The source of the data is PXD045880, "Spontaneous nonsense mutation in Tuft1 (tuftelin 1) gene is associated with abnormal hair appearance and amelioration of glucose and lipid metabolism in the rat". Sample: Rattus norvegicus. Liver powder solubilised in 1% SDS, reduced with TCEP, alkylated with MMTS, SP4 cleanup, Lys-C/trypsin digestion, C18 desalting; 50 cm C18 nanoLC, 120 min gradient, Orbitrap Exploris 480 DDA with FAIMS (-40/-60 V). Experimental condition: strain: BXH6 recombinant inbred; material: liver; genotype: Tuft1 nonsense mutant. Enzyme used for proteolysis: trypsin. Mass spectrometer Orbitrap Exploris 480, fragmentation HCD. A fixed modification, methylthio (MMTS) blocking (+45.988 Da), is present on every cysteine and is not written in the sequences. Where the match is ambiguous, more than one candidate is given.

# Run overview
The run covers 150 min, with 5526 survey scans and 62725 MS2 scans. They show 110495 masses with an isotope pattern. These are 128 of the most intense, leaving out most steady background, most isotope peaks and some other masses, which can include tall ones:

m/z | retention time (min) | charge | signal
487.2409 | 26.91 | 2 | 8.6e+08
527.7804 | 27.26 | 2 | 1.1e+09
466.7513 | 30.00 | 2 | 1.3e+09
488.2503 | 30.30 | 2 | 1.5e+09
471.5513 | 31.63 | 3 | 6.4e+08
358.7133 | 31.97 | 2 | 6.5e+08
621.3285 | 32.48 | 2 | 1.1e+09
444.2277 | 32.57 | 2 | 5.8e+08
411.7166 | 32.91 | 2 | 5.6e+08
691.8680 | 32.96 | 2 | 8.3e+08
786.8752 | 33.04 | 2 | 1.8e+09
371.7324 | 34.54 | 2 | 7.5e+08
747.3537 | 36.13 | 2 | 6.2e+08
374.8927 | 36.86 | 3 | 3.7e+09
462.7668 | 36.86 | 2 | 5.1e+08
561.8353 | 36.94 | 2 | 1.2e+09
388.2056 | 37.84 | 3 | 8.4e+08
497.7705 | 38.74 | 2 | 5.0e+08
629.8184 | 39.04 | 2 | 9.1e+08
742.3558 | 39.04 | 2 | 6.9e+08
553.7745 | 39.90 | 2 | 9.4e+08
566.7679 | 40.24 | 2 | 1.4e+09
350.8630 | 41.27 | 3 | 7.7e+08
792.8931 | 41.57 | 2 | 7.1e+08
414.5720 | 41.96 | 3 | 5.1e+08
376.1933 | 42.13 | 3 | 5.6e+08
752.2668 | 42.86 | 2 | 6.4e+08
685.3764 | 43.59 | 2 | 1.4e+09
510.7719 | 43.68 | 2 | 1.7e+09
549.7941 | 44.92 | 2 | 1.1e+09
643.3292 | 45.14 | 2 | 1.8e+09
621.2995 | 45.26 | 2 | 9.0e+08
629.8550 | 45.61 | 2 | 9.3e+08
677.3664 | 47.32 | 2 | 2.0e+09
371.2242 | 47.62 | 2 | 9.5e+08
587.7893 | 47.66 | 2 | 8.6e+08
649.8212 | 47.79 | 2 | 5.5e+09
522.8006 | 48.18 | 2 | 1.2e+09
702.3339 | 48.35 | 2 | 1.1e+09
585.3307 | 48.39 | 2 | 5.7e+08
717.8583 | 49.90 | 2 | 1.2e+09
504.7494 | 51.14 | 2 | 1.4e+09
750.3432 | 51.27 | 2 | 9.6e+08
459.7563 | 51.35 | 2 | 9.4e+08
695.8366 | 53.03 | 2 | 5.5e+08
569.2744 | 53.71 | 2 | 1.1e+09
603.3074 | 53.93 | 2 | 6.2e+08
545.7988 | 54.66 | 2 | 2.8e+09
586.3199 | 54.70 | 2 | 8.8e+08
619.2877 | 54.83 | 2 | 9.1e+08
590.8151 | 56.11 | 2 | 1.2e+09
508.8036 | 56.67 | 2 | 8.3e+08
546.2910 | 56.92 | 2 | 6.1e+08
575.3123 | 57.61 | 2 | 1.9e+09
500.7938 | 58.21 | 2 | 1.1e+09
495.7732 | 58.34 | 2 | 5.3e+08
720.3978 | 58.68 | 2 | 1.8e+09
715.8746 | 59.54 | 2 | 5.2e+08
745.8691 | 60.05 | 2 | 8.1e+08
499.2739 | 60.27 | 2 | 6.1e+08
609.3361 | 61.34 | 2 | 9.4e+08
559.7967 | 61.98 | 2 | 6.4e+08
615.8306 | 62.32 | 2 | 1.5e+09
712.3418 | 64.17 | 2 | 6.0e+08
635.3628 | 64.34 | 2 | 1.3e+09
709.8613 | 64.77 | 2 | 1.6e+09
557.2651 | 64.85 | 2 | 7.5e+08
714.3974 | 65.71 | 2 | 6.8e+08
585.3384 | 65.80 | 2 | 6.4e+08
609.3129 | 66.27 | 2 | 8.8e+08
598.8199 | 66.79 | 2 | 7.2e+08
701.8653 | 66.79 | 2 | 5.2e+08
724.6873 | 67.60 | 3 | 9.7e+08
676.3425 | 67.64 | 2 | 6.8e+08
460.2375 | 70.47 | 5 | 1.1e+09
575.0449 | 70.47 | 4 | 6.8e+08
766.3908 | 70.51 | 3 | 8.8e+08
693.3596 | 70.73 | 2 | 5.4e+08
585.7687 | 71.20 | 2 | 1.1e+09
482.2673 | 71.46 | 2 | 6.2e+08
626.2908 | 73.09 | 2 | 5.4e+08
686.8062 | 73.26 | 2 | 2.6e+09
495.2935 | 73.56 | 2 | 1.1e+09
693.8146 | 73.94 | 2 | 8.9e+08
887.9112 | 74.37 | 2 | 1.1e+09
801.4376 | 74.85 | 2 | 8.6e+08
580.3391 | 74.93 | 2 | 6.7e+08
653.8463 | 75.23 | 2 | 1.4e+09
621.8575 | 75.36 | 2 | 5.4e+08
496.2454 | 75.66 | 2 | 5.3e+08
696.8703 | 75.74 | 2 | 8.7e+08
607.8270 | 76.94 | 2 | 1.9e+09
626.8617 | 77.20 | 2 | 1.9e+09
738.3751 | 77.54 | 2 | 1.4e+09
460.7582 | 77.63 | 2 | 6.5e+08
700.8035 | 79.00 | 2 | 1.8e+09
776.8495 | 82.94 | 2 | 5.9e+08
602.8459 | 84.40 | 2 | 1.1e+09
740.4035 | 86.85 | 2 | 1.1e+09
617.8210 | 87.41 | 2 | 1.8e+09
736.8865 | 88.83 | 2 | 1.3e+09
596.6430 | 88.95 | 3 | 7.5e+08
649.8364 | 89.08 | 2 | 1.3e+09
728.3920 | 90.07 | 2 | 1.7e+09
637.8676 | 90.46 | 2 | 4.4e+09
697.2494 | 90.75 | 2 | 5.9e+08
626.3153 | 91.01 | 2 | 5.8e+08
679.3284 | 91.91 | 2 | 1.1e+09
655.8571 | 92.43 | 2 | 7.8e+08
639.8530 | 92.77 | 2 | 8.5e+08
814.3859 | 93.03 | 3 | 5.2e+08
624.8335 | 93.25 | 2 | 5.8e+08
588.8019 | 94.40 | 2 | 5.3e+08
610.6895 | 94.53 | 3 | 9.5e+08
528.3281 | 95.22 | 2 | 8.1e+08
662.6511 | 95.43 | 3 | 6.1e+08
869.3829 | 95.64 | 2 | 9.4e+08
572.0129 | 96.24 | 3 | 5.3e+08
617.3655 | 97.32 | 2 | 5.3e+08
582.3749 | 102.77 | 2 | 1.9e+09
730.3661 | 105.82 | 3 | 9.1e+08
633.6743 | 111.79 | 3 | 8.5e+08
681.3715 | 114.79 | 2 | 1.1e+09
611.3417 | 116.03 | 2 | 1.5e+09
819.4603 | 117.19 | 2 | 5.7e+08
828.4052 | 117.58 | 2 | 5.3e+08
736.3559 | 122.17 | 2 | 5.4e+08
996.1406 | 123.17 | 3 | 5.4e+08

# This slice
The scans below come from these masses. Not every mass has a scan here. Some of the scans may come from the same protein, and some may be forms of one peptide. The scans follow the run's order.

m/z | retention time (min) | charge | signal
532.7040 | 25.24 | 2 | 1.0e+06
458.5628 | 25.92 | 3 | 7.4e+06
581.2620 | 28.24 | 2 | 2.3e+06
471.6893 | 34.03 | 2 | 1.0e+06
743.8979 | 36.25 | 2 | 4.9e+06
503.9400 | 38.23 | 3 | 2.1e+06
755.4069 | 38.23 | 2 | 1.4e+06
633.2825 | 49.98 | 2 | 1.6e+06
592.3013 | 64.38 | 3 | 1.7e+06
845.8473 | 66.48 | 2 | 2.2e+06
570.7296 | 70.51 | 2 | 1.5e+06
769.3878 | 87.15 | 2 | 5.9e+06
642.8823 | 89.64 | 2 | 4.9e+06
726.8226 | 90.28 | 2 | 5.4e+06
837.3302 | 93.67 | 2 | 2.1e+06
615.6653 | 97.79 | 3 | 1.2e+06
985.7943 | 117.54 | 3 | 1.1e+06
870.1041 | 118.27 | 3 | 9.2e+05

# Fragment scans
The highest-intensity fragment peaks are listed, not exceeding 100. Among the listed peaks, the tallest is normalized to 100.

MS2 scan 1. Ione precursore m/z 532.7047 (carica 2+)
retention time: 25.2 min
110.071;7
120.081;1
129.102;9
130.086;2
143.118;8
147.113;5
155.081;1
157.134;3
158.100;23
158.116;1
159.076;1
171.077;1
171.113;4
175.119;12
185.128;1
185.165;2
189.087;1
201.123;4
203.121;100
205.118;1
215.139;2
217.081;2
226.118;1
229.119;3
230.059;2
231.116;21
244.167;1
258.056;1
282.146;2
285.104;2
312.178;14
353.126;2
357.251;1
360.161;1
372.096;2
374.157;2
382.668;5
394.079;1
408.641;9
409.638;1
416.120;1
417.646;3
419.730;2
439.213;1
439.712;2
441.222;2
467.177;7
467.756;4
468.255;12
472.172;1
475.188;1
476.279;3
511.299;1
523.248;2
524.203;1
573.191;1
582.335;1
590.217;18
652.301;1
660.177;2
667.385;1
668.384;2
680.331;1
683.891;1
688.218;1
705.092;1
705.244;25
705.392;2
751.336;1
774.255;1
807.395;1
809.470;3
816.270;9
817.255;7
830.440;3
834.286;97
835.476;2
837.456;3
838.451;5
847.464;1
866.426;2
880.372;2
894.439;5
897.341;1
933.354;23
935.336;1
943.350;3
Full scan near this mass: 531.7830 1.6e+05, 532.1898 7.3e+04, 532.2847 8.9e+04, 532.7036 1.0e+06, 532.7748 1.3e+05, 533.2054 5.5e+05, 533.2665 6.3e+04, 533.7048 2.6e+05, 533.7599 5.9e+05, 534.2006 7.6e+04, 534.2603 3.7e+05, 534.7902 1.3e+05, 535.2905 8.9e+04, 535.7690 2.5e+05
Marked peaks:
y1+: 175.119
y2+: 312.178
y3+: 441.222
y4+: 590.217
y5+: 705.244
y5++: 353.126
y6+: 834.286
y6++: 417.646
y7+: 933.354
y7++: 467.177
b2+: 231.116
b3+: 360.161
b4+: 475.188
y4-NH3+: 573.191
y5-NH3+: 688.218
y6-H2O+: 816.270
y6-NH3+: 817.255
y6-H2O++: 408.641
a2+: 203.121
int. VE-CO: 201.123
int. VE: 229.119
immonium H: 110.071
Peptide call: MVEDCEHR [near certain, 99%]
From: Golgi apparatus protein 1 (Glg1, Q62638)

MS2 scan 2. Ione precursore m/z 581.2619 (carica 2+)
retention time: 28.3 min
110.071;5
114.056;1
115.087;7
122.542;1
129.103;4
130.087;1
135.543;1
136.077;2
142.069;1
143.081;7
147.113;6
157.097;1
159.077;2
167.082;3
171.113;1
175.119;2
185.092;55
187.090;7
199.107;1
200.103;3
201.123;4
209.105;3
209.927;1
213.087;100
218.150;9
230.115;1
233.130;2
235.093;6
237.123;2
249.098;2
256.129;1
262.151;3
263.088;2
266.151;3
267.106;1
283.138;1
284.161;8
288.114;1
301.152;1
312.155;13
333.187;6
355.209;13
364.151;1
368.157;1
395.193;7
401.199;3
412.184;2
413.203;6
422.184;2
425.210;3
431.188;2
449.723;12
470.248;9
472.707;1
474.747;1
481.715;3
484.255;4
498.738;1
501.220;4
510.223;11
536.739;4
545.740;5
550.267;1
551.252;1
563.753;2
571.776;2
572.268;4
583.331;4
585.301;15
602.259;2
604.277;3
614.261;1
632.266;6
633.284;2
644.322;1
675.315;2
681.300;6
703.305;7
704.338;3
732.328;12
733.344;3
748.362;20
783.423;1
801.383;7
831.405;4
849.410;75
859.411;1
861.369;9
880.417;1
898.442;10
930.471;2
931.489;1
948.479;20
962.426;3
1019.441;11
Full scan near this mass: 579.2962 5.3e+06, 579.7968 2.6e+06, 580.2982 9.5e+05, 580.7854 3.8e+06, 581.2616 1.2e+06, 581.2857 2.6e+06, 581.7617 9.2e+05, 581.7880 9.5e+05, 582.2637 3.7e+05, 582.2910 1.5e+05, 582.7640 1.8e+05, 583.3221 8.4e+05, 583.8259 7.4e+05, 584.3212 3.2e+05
Marked peaks:
y1+: 175.119
y2+: 262.151
y3+: 333.187
y4+: 470.248
y5+: 583.331
y6+: 732.328
y7+: 861.369
y7++: 431.188
y8+: 962.426
y8++: 481.715
y9+: 1019.441
y9++: 510.223
y10++: 545.740
b2+: 143.081
b3+: 200.103
b4+: 301.152
y7-H2O++: 422.184
y8-H2O++: 472.707
y9-H2O++: 501.220
y10-H2O++: 536.739
b4-H2O+: 283.138
b5-H2O+: 412.184
a2+: 115.087
immonium H: 110.071
Peptide call: AAGTECLHASR [near certain, 99%]
From: Acylglycerol kinase, mitochondrial (Agk, D3Z9L0)

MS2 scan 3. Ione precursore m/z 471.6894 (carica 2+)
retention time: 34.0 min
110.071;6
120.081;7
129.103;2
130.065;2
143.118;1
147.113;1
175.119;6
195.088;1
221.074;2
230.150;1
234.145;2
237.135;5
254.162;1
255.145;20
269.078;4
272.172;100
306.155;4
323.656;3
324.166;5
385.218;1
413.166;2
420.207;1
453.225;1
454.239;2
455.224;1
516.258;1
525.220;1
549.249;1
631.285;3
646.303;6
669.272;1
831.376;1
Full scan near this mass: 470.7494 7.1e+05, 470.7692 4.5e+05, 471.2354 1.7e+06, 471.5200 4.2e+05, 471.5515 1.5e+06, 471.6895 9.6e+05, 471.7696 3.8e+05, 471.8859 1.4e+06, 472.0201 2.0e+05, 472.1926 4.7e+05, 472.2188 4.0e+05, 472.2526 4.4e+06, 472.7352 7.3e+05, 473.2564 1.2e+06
Marked peaks:
y1+: 147.113
y2+: 234.145
y4+: 420.207
y5+: 549.249
y6+: 646.303
y6++: 323.656
y1-H2O+: 129.103
a2+: 269.078
immonium F: 120.081
Peptide call: FCPEADSK [very likely, 90%]
From: Golgi apparatus protein 1 (Glg1, Q62638)

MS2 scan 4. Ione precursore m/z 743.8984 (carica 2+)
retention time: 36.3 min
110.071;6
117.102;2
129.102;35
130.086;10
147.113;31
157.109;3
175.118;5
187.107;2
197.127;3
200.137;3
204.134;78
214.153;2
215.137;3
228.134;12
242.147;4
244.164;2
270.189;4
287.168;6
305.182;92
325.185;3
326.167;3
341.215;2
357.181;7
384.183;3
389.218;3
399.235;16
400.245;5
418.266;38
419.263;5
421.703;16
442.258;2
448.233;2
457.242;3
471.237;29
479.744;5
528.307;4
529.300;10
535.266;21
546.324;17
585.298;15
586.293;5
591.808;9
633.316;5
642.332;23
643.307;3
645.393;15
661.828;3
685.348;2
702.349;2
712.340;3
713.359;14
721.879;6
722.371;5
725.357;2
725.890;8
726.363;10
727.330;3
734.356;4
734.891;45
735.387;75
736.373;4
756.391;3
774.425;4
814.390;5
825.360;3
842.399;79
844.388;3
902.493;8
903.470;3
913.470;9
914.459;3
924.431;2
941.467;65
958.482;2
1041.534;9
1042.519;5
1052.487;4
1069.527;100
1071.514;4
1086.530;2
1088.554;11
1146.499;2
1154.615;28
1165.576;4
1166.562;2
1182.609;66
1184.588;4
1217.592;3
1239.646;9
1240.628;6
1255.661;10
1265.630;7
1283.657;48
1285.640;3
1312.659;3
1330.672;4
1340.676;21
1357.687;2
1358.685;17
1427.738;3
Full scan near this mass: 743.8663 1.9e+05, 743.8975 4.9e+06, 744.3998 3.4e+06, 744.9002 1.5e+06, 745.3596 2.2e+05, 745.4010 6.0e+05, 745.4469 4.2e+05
Marked peaks:
y1+: 147.113
y2+: 204.134
y3+: 305.182
y4+: 418.266
y5+: 546.324
y6+: 645.393
y9+: 902.493
y11+: 1088.554
y12+: 1217.592
y13+: 1330.672
b2+: 270.189
b3+: 399.235
b5+: 585.298
b7+: 713.359
b7++: 357.181
b8+: 842.399
b8++: 421.703
b9+: 941.467
b9++: 471.237
b10+: 1069.527
b10++: 535.266
b11+: 1182.609
b11++: 591.808
b12+: 1283.657
b13+: 1340.676
y1-H2O+: 129.102
y1-NH3+: 130.086
y2-NH3+: 187.107
y3-H2O+: 287.168
y5-NH3+: 529.300
b11-NH3+: 1165.576
a9+: 913.470
a10+: 1041.534
a11+: 1154.615
a12+: 1255.661
parent-H2O++: 734.891
parent-NH3++: 735.387
int. LT-H2O: 197.127
int. VQ-CO: 200.137
int. LT: 215.137
int. VQ: 228.134
Peptide call: RLEGEGAEVQLTGK [near certain, 99%]
From: Serine dehydratase-like (Sdsl, A0A6N3IN21)

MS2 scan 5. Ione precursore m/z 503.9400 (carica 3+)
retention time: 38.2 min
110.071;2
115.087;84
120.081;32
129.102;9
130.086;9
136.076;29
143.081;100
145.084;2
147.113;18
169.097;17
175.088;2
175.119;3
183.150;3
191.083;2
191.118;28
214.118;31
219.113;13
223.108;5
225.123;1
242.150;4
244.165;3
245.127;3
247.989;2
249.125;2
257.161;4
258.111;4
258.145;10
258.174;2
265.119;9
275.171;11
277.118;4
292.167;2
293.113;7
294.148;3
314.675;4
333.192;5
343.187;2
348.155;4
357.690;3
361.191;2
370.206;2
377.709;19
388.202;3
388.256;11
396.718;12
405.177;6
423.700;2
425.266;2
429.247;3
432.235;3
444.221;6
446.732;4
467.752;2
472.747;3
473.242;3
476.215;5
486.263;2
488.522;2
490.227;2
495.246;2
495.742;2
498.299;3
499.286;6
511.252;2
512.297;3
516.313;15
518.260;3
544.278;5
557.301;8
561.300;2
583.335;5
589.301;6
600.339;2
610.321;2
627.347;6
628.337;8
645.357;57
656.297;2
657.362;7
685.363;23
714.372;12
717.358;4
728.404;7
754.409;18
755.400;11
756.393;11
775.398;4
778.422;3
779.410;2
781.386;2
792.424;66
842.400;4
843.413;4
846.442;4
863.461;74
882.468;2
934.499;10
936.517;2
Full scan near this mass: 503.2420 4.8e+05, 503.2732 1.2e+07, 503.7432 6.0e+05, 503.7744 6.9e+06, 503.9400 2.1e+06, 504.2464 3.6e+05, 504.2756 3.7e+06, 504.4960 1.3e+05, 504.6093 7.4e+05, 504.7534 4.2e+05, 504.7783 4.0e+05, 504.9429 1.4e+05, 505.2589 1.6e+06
Marked peaks:
y1+: 147.113
y2+: 244.165
y4+: 429.247
y5+: 544.278
y6+: 657.362
y7+: 754.409
y7++: 377.709
y9+: 882.468
b4+: 444.221
b5+: 557.301
b6+: 628.337
b6++: 314.675
b7+: 685.363
b7++: 343.187
b8+: 756.393
y1-H2O+: 129.102
y1-NH3+: 130.086
b6-H2O+: 610.321
b12-H2O++: 589.301
a8+: 728.404
parent++: 755.400
Peptide call: RSEALAGAPLDNAPK [near certain, 99%]
From: Large ribosomal subunit protein bL12m (Mrpl12, D3ZXF9)

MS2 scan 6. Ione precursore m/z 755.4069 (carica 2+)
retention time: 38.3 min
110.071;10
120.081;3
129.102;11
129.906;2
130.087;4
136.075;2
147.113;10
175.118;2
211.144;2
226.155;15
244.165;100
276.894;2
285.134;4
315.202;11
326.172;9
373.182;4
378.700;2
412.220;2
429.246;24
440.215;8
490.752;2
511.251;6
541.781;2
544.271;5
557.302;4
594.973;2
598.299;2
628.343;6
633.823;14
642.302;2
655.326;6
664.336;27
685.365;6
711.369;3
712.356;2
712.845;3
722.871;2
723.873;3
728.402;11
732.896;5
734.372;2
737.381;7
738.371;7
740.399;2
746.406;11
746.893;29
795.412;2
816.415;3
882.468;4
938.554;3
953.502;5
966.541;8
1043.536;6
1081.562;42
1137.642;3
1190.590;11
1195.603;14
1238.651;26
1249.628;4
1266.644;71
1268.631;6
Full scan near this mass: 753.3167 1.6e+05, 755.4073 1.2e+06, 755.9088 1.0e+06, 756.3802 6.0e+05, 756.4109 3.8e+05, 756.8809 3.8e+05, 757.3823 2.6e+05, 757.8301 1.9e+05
Same neutral mass as scan 5, in a different charge state and at about the same time. The peaks in common include that scan's b5+, b6+, b7+, y1+, y2+, y4+, y5+ and y9+.
Marked peaks:
y1+: 147.113
y2+: 244.165
y3+: 315.202
y4+: 429.246
y5+: 544.271
y9+: 882.468
y10+: 953.502
b3+: 373.182
b5+: 557.302
b6+: 628.343
b7+: 685.365
b8++: 378.700
b10+: 966.541
b11+: 1081.562
b12+: 1195.603
b12++: 598.299
b13+: 1266.644
b13++: 633.823
y1-H2O+: 129.102
y1-NH3+: 130.087
y2-H2O+: 226.155
y4-NH3+: 412.220
y7-NH3+: 737.381
b13-NH3+: 1249.628
a13+: 1238.651
parent-H2O++: 746.406
parent-NH3++: 746.893
int. PL: 211.144
int. PLD: 326.172
int. PLDN: 440.215
int. PLDNA: 511.251
Peptide call: RSEALAGAPLDNAPK [near certain, 99%]
From: Large ribosomal subunit protein bL12m (Mrpl12, D3ZXF9)

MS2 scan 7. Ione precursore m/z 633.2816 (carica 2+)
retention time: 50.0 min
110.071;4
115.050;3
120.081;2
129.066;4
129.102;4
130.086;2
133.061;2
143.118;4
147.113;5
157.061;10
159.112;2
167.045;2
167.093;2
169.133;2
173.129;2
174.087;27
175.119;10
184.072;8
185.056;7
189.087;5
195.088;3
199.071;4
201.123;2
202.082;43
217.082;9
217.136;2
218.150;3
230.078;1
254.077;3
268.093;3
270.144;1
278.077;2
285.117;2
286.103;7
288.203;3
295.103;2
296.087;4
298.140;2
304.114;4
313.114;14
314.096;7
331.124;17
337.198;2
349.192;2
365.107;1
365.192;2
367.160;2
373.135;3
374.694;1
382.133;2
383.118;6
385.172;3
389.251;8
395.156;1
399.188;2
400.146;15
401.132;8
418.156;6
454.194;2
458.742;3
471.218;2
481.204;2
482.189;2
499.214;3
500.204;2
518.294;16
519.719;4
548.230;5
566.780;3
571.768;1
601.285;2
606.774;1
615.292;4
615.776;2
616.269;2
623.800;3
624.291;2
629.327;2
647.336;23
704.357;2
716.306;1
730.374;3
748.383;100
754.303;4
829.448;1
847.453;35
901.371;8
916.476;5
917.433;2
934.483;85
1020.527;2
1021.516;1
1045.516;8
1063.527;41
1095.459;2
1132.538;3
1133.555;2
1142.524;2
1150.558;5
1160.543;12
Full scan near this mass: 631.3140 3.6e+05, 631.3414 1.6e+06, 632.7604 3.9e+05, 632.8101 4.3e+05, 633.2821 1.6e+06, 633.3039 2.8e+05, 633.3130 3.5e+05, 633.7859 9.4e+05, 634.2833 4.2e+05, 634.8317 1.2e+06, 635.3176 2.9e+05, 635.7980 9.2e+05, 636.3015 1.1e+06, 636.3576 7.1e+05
Marked peaks:
y1+: 147.113
y2+: 218.150
y3+: 349.192
y6+: 754.303
y7+: 901.371
y8++: 519.719
y9+: 1095.459
y9++: 548.230
b4+: 365.192
b7++: 395.156
y1-H2O+: 129.102
y1-NH3+: 130.086
y2-NH3+: 201.123
a2+: 143.118
a4+: 337.198
immonium H: 110.071
immonium F: 120.081
Peptide call: GIGHFCQQMAK [very likely, 90%]
From: Serine dehydratase-like (Sdsl, A0A6N3IN21)

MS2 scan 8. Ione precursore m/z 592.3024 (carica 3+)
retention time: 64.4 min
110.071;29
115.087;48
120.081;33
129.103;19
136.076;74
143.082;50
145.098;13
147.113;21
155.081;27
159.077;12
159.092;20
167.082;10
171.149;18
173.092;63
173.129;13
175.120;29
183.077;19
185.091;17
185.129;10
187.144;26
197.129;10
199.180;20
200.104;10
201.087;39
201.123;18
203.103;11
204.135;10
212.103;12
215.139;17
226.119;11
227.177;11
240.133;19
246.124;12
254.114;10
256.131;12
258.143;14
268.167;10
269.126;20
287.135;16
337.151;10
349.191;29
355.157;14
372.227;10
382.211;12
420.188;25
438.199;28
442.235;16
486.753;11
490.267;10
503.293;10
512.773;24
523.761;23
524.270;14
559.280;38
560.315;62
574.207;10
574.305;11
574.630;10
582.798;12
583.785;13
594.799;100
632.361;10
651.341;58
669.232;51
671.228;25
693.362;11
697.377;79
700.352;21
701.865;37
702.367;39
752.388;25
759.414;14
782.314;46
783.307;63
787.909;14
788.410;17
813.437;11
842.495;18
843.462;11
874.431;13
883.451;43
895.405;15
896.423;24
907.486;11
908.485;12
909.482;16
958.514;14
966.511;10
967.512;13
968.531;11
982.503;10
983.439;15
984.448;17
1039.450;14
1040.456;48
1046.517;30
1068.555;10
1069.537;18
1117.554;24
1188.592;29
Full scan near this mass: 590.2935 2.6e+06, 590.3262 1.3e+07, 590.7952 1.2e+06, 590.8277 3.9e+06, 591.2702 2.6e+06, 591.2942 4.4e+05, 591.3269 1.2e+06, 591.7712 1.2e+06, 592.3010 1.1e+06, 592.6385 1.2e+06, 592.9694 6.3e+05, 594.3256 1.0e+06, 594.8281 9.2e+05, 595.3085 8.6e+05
Marked peaks:
y1+: 175.120
y5+: 560.315
y6+: 697.377
y6++: 349.191
y7+: 883.451
y7++: 442.235
y8+: 1046.517
y8++: 523.761
y9+: 1117.554
y9++: 559.280
y10+: 1188.592
y10++: 594.799
y11++: 651.341
y12++: 701.865
y13++: 752.388
y14++: 787.909
b2+: 201.087
b2-H2O+: 183.077
b3-H2O+: 254.114
b4-H2O+: 355.157
b9-H2O+: 874.431
a2+: 173.092
immonium H: 110.071
immonium Y: 136.076
immonium W: 159.092
y12++ isotope: 702.367
y14++ isotope: 788.410
Peptide call: EAATTIAAYWHGTARR [near certain, 99%]
From: a variant or close relative of Unconventional myosin-Ib (Myo1b, Q05096)

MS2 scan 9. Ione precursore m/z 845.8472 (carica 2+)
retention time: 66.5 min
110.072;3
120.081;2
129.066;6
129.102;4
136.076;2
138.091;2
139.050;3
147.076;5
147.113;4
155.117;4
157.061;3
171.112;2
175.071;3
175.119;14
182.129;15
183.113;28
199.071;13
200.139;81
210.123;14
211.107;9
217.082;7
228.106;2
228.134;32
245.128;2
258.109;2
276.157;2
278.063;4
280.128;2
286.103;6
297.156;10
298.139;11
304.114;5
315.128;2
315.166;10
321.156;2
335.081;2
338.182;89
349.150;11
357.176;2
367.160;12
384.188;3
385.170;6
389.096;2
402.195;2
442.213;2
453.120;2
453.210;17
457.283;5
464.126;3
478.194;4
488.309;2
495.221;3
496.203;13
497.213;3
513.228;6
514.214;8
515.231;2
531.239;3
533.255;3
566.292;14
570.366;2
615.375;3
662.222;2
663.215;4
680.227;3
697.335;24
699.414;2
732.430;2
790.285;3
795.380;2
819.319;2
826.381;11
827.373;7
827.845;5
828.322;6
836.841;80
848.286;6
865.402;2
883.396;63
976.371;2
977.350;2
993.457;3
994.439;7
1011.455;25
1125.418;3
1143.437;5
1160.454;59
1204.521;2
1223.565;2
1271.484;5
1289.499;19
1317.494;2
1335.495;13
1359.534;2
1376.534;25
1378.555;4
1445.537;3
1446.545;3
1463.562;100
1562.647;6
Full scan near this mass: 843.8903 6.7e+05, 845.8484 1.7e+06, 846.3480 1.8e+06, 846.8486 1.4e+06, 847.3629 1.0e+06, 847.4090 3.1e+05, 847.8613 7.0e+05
Marked peaks:
y1+: 175.119
y2+: 338.182
y3+: 453.210
y4+: 566.292
y5+: 697.335
y6+: 826.381
y7+: 883.396
y8+: 1011.455
y9+: 1160.454
y10+: 1289.499
y11+: 1376.534
y12+: 1463.562
y13+: 1562.647
b2+: 228.134
b3+: 315.166
b4+: 402.195
b5+: 531.239
y2-NH3+: 321.156
y8-H2O+: 993.457
y8-NH3+: 994.439
y9-NH3+: 1143.437
y10-H2O+: 1271.484
y12-H2O+: 1445.537
y12-NH3+: 1446.545
b2-H2O+: 210.123
b2-NH3+: 211.107
b3-H2O+: 297.156
b3-NH3+: 298.139
b4-H2O+: 384.188
b4-NH3+: 385.170
b5-H2O+: 513.228
b5-NH3+: 514.214
b6-H2O+: 662.222
b6-NH3+: 663.215
b7-H2O+: 790.285
b8-NH3+: 848.286
b12-H2O+: 1335.495
a2+: 200.139
parent-H2O++: 836.841
int. SS-CO: 147.076
int. SS-H2O: 157.061
int. SS: 175.071
int. SE-H2O: 199.071
int. SE: 217.082
int. CQ: 278.063
int. SSE-H2O: 286.103
int. SSE: 304.114
int. QGE: 315.128
int. CQG: 335.081
int. ECQG: 464.126
immonium Y: 136.076
Peptide call: QVSSECQGEMLDYR [near certain, 99%]
From: Golgi apparatus protein 1 (Glg1, Q62638)

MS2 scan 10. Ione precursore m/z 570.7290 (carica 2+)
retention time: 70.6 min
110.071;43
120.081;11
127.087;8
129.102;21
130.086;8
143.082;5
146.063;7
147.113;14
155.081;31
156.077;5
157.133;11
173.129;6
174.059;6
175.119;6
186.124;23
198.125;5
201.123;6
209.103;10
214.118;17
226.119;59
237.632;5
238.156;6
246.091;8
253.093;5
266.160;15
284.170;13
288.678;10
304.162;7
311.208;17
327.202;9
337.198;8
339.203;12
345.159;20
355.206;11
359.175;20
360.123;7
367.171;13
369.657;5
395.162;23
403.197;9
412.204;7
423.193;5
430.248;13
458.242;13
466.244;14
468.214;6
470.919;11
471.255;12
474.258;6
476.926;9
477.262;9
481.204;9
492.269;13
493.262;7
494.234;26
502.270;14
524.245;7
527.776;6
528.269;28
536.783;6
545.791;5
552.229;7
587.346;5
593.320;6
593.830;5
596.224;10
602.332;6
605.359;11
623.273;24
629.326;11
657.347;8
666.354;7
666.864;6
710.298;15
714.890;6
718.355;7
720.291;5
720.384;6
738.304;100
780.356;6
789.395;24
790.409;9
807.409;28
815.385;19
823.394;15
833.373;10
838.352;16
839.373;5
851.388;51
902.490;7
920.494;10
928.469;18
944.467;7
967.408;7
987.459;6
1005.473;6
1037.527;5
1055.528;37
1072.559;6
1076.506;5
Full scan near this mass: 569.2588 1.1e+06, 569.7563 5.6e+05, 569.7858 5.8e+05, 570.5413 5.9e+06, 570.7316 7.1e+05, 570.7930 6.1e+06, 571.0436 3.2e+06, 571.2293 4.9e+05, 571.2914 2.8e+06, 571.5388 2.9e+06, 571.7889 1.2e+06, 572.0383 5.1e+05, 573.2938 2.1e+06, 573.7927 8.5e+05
Marked peaks:
y1+: 175.119
y4+: 552.229
y5+: 623.273
y6+: 710.298
y8+: 838.352
y9+: 967.408
b1+: 174.059
b3+: 360.123
a1+: 146.063
Peptide call: (+42.01)-MEGASAECVR [very likely, 90%]
From: Serine dehydratase-like (Sdsl, A0A6N3IN21)

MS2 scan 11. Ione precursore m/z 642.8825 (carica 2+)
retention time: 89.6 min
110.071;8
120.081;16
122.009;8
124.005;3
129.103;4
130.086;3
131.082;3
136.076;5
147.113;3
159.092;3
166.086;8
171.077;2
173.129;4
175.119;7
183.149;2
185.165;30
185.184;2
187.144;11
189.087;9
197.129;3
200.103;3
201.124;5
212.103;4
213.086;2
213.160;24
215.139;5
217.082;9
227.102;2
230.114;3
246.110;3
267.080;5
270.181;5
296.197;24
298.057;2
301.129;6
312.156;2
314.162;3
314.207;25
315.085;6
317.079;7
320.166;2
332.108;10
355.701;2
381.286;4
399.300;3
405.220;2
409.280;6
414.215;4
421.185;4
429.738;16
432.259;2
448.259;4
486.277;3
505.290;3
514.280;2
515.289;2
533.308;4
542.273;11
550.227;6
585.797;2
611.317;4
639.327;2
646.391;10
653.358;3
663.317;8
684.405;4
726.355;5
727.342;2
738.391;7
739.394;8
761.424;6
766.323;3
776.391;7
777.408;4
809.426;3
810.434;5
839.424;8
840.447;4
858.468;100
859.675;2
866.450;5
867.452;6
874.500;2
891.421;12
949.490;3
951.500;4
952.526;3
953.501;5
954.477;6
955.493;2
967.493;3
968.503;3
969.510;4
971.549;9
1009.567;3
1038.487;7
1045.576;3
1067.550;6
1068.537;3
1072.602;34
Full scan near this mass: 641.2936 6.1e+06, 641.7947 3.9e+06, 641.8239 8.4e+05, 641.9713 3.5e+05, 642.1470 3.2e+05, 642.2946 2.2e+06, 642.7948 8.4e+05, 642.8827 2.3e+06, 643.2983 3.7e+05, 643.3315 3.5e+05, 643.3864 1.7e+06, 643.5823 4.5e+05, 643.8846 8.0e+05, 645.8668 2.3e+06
Marked peaks:
y1+: 175.119
y4+: 432.259
y5+: 533.308
y6+: 646.391
y7+: 761.424
y8+: 858.468
y8++: 429.738
y9+: 971.549
y9++: 486.277
y10+: 1072.602
b2+: 213.160
b3+: 314.207
y5-H2O+: 515.289
y8-H2O+: 840.447
b3-H2O+: 296.197
b4-H2O+: 409.280
a2+: 185.165
int. TS-H2O: 171.077
int. VT-CO: 173.129
int. TL-CO: 187.144
int. TS: 189.087
int. TL-H2O: 197.129
int. VT: 201.124
int. PD: 213.086
int. TL: 215.139
Peptide call: LVTLPDITSVAR [near certain, 99%]
From: Serine dehydratase-like (Sdsl, A0A6N3IN21)

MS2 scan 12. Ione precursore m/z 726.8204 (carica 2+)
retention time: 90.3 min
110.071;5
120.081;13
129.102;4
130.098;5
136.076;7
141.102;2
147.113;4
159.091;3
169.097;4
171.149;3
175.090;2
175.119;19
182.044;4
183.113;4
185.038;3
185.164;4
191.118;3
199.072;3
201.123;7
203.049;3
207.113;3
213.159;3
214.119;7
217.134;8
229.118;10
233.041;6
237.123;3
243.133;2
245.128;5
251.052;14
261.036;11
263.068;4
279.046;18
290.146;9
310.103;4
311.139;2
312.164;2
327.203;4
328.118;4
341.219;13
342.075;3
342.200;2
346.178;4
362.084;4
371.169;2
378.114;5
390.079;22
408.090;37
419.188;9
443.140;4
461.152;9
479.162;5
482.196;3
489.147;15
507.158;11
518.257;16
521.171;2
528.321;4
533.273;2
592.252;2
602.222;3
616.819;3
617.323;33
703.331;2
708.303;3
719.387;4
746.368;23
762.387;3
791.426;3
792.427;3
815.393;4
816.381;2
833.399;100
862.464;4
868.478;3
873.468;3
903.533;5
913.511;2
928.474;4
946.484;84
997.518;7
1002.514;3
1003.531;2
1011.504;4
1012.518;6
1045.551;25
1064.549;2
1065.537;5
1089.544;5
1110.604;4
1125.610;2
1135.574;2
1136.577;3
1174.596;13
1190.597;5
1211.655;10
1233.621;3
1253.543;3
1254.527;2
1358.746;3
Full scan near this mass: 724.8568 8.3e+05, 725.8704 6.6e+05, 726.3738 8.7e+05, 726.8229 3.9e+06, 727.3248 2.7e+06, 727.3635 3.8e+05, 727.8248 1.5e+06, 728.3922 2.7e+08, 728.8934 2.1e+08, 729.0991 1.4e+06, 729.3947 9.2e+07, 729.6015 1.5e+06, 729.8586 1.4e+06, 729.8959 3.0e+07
Marked peaks:
y1+: 175.119
y2+: 290.146
y3+: 419.188
y4+: 518.257
y5+: 617.323
y6+: 746.368
y7+: 833.399
y8+: 946.484
y9+: 1045.551
y10+: 1174.596
b2+: 279.046
b3+: 408.090
b4+: 507.158
y7-H2O+: 815.393
y8-H2O+: 928.474
b2-H2O+: 261.036
b3-H2O+: 390.079
b4-H2O+: 489.147
a2+: 251.052
a4+: 479.162
int. LS-H2O: 183.113
int. VL-CO: 185.164
int. LS: 201.123
int. VL: 213.159
int. EV: 229.118
int. EVL: 342.200
int. CEV: 378.114
Peptide call: ECEVLSEVVEDR [near certain, 99%]
From: Serine dehydratase-like (Sdsl, A0A6N3IN21)

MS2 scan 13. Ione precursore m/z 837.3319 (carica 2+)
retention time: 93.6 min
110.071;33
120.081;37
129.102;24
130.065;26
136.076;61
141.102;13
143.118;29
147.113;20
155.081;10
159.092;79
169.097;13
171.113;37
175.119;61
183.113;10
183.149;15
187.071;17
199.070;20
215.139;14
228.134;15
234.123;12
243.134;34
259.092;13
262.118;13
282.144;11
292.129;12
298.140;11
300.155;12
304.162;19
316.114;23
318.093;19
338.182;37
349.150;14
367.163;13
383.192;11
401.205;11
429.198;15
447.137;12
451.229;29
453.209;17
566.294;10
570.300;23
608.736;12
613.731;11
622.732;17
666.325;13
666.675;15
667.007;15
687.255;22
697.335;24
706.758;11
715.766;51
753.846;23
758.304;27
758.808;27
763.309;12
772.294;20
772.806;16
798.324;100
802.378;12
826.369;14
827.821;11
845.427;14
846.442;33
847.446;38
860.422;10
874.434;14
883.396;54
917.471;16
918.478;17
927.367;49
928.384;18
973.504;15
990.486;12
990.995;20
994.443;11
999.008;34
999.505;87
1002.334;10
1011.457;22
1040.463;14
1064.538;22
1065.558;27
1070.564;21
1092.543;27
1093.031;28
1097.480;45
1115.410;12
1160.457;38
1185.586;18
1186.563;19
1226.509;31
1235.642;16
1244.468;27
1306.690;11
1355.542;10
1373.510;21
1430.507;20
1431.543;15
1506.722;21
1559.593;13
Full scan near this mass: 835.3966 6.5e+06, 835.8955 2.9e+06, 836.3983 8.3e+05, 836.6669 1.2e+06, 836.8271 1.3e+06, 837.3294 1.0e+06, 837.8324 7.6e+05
Compared with scan 9, the neutral mass is about 17.03 Da lighter. The peaks in common include that scan's y2+, y3+, y4+, y5+, y6+, y7+, y8+ and y9+. Shifted by that mass: scan 9's b3+ to 298.140.
Marked peaks:
y1+: 175.119
y2+: 338.182
y3+: 453.209
y4+: 566.294
y5+: 697.335
y6+: 826.369
y7+: 883.396
y8+: 1011.457
y9+: 1160.457
b3+: 298.140
y13-H2O++: 772.806
b4-H2O+: 367.163
a2+: 183.113
immonium Y: 136.076
Peptide call: (-17.03)-QVSSECQGEMLDYR [near certain, 99%]
From: Golgi apparatus protein 1 (Glg1, Q62638)

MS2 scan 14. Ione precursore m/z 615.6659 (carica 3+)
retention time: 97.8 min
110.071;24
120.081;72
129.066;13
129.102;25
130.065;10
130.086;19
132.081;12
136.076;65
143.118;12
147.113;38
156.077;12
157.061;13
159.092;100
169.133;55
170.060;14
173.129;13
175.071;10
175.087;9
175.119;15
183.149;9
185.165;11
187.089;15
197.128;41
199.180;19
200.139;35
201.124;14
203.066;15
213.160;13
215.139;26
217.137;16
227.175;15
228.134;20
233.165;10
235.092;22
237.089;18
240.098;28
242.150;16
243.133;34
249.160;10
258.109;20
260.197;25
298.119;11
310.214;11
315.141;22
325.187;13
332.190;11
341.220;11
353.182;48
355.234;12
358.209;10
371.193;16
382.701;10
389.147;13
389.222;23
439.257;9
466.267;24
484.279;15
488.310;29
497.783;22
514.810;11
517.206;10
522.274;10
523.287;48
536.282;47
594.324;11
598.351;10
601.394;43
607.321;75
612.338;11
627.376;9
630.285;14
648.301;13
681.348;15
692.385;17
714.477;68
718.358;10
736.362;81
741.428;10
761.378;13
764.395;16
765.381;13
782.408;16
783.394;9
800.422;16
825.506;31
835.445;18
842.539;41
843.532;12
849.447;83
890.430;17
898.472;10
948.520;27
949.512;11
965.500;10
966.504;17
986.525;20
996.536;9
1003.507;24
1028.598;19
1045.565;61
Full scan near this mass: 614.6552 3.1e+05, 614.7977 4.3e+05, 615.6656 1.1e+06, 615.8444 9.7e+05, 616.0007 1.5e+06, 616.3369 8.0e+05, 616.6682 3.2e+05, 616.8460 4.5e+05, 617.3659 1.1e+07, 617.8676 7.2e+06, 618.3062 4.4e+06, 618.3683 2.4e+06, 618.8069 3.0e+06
Marked peaks:
y1+: 147.113
y3+: 332.190
y4+: 389.222
y5+: 536.282
y6+: 607.321
y7+: 736.362
y8+: 849.447
y9+: 948.520
y10+: 1045.565
y10++: 523.287
y13++: 681.348
b2+: 258.109
b3+: 371.193
b4+: 484.279
b5+: 612.338
b7+: 800.422
b9+: 996.536
y1-H2O+: 129.102
y1-NH3+: 130.086
y2-H2O+: 200.139
y2-NH3+: 201.124
y7-H2O+: 718.358
b2-H2O+: 240.098
b3-H2O+: 353.182
b4-H2O+: 466.267
b5-H2O+: 594.324
b7-H2O+: 782.408
b7-NH3+: 783.394
int. PVL: 310.214
int. QLL: 355.234
int. PVLE: 439.257
immonium F: 120.081
Peptide call: EQLLQSTPVLEAFGNAK [near certain, 99%]
From: Unconventional myosin-Ib (Myo1b, Q05096)
Further peaks fit a co-eluting peptide: SDWQLIVELK/2 at m/z 615.85, with b2+ 203.066, y2+ 260.197, b3+ 389.147, y4+ 488.310, b4+ 517.206, y5+ 601.394, b5+ 630.285, y6+ 714.477, y7+ 842.539

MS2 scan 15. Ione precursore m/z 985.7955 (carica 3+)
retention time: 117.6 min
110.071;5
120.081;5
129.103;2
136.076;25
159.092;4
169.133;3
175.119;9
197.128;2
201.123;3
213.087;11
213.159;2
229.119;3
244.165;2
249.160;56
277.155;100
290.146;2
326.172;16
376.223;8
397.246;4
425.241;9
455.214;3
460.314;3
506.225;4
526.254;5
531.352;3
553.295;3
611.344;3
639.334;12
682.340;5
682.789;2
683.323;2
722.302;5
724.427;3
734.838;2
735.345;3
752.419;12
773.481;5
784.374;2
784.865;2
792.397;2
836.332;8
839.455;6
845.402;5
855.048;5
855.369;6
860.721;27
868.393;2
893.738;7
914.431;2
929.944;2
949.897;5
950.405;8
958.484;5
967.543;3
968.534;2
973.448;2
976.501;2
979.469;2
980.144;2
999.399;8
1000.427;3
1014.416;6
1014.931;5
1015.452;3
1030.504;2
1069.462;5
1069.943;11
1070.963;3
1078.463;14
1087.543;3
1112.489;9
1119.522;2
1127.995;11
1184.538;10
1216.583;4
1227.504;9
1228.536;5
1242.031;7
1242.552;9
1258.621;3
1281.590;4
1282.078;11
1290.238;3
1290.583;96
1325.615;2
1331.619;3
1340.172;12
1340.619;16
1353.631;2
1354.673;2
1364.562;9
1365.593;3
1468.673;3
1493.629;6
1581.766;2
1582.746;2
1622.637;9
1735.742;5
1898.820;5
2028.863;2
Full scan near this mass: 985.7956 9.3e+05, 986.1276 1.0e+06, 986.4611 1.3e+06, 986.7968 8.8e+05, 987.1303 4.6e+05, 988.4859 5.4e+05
Marked peaks:
y1+: 175.119
y2+: 290.146
y4+: 506.225
y6+: 722.302
y7+: 836.332
y8+: 999.399
y9+: 1112.489
y10+: 1227.504
y11+: 1364.562
y11++: 682.789
y12+: 1493.629
y13+: 1622.637
y14+: 1735.742
y15+: 1898.820
y15++: 949.897
y16++: 1014.416
y17++: 1078.463
y18++: 1127.995
y19++: 1184.538
y20++: 1242.031
y21++: 1290.583
y21+++: 860.721
y22+++: 893.738
b2+: 277.155
b3+: 376.223
y17-H2O++: 1069.462
y17-NH3++: 1069.943
y21-H2O++: 1281.590
y21-NH3++: 1282.078
y22-NH3++: 1331.619
b20-H2O++: 1216.583
a2+: 249.160
int. VP-CO: 169.133
int. VP: 197.128
int. DL-CO: 201.123
int. PD: 213.087
int. LV: 213.159
int. DL: 229.119
int. PDL: 326.172
int. LVPD: 425.241
int. PDLVQ: 553.295
int. PDLVQE: 682.340
immonium H: 110.071
immonium Y: 136.076
y15++ isotope: 950.405
Peptide call: YLVPDLVQEYIEEHDLYNSESEDR [near certain, 99%]
From: Nicotinamide-nucleotide adenylyltransferase (Nmnat1, A0A8I6ANE3)

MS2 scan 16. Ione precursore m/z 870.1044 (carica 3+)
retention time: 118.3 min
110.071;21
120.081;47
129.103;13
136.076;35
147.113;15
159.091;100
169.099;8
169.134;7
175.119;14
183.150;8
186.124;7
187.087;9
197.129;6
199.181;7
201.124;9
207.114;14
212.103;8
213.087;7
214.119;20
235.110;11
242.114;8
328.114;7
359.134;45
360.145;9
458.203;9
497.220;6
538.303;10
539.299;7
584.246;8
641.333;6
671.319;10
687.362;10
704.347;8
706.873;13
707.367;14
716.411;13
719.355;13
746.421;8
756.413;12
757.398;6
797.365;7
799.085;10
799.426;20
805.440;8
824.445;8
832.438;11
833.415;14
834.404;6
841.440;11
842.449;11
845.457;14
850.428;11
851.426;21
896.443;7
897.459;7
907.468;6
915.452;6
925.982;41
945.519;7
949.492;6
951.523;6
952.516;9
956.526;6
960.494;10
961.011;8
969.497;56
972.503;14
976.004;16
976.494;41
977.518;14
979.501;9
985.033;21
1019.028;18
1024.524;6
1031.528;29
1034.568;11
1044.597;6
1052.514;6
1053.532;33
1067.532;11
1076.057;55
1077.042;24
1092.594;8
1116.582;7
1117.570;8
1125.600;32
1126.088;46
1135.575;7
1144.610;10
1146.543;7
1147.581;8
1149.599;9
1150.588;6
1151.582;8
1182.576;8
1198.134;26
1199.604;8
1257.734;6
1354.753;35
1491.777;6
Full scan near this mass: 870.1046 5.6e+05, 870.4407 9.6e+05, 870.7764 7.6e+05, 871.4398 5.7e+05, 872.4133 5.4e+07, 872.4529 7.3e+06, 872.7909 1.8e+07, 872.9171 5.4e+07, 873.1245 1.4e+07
Marked peaks:
y1+: 175.119
y7+: 716.411
y8+: 845.457
y9+: 1031.528
y10+: 1144.610
y12+: 1354.753
y13++: 746.421
y16++: 925.982
y17++: 969.497
y18++: 1019.028
y19++: 1076.057
y20++: 1125.600
b3+: 359.134
b4+: 458.203
b6+: 671.319
y17-H2O++: 960.494
y19-NH3++: 1067.532
y20-H2O++: 1116.582
int. VN-CO: 186.124
int. SL: 201.124
int. VN: 214.119
immonium H: 110.071
immonium F: 120.081
immonium W: 159.091
Peptide call: DGWVNVSPFDHPLIWEGNASLVR [near certain, 99%]
From: Serine dehydratase-like (Sdsl, A0A6N3IN21)

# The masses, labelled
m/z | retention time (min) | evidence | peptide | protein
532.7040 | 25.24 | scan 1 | MVEDCEHR | Glg1
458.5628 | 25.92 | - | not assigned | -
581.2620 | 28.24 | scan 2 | AAGTECLHASR | Agk
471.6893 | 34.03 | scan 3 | FCPEADSK | Glg1
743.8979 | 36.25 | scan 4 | RLEGEGAEVQLTGK | Sdsl
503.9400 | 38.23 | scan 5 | RSEALAGAPLDNAPK | Mrpl12
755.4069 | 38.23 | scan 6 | RSEALAGAPLDNAPK | Mrpl12
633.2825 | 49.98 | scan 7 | GIGHFCQQMAK | Sdsl
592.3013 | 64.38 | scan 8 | EAATTIAAYWHGTARR | a variant or close relative of Myo1b
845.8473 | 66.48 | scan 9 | QVSSECQGEMLDYR | Glg1
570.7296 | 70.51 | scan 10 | (+42.01)-MEGASAECVR | Sdsl
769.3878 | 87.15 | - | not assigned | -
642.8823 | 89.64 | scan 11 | LVTLPDITSVAR | Sdsl
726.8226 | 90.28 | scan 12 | ECEVLSEVVEDR | Sdsl
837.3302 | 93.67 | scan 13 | (-17.03)-QVSSECQGEMLDYR | Glg1
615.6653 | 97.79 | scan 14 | EQLLQSTPVLEAFGNAK | Myo1b
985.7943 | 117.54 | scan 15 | YLVPDLVQEYIEEHDLYNSESEDR | Nmnat1
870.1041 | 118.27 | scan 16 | DGWVNVSPFDHPLIWEGNASLVR | Sdsl

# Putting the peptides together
- Scans 1, 3, 9 and 13: 3 peptides of Golgi apparatus protein 1 (Glg1, Q62638). These scans cover residues 406-419, 530-537 and 883-890 of its 1171 residues.
- Scans 4, 7, 10, 11, 12 and 16: 6 peptides of Serine dehydratase-like (Sdsl, A0A6N3IN21). These scans cover residues 1-10, 51-61, 105-118, 134-156, 216-227 and 244-255 of its 329 residues.
- Scans 8 and 14: 2 peptides of Unconventional myosin-Ib (Myo1b, Q05096) or of its close relatives.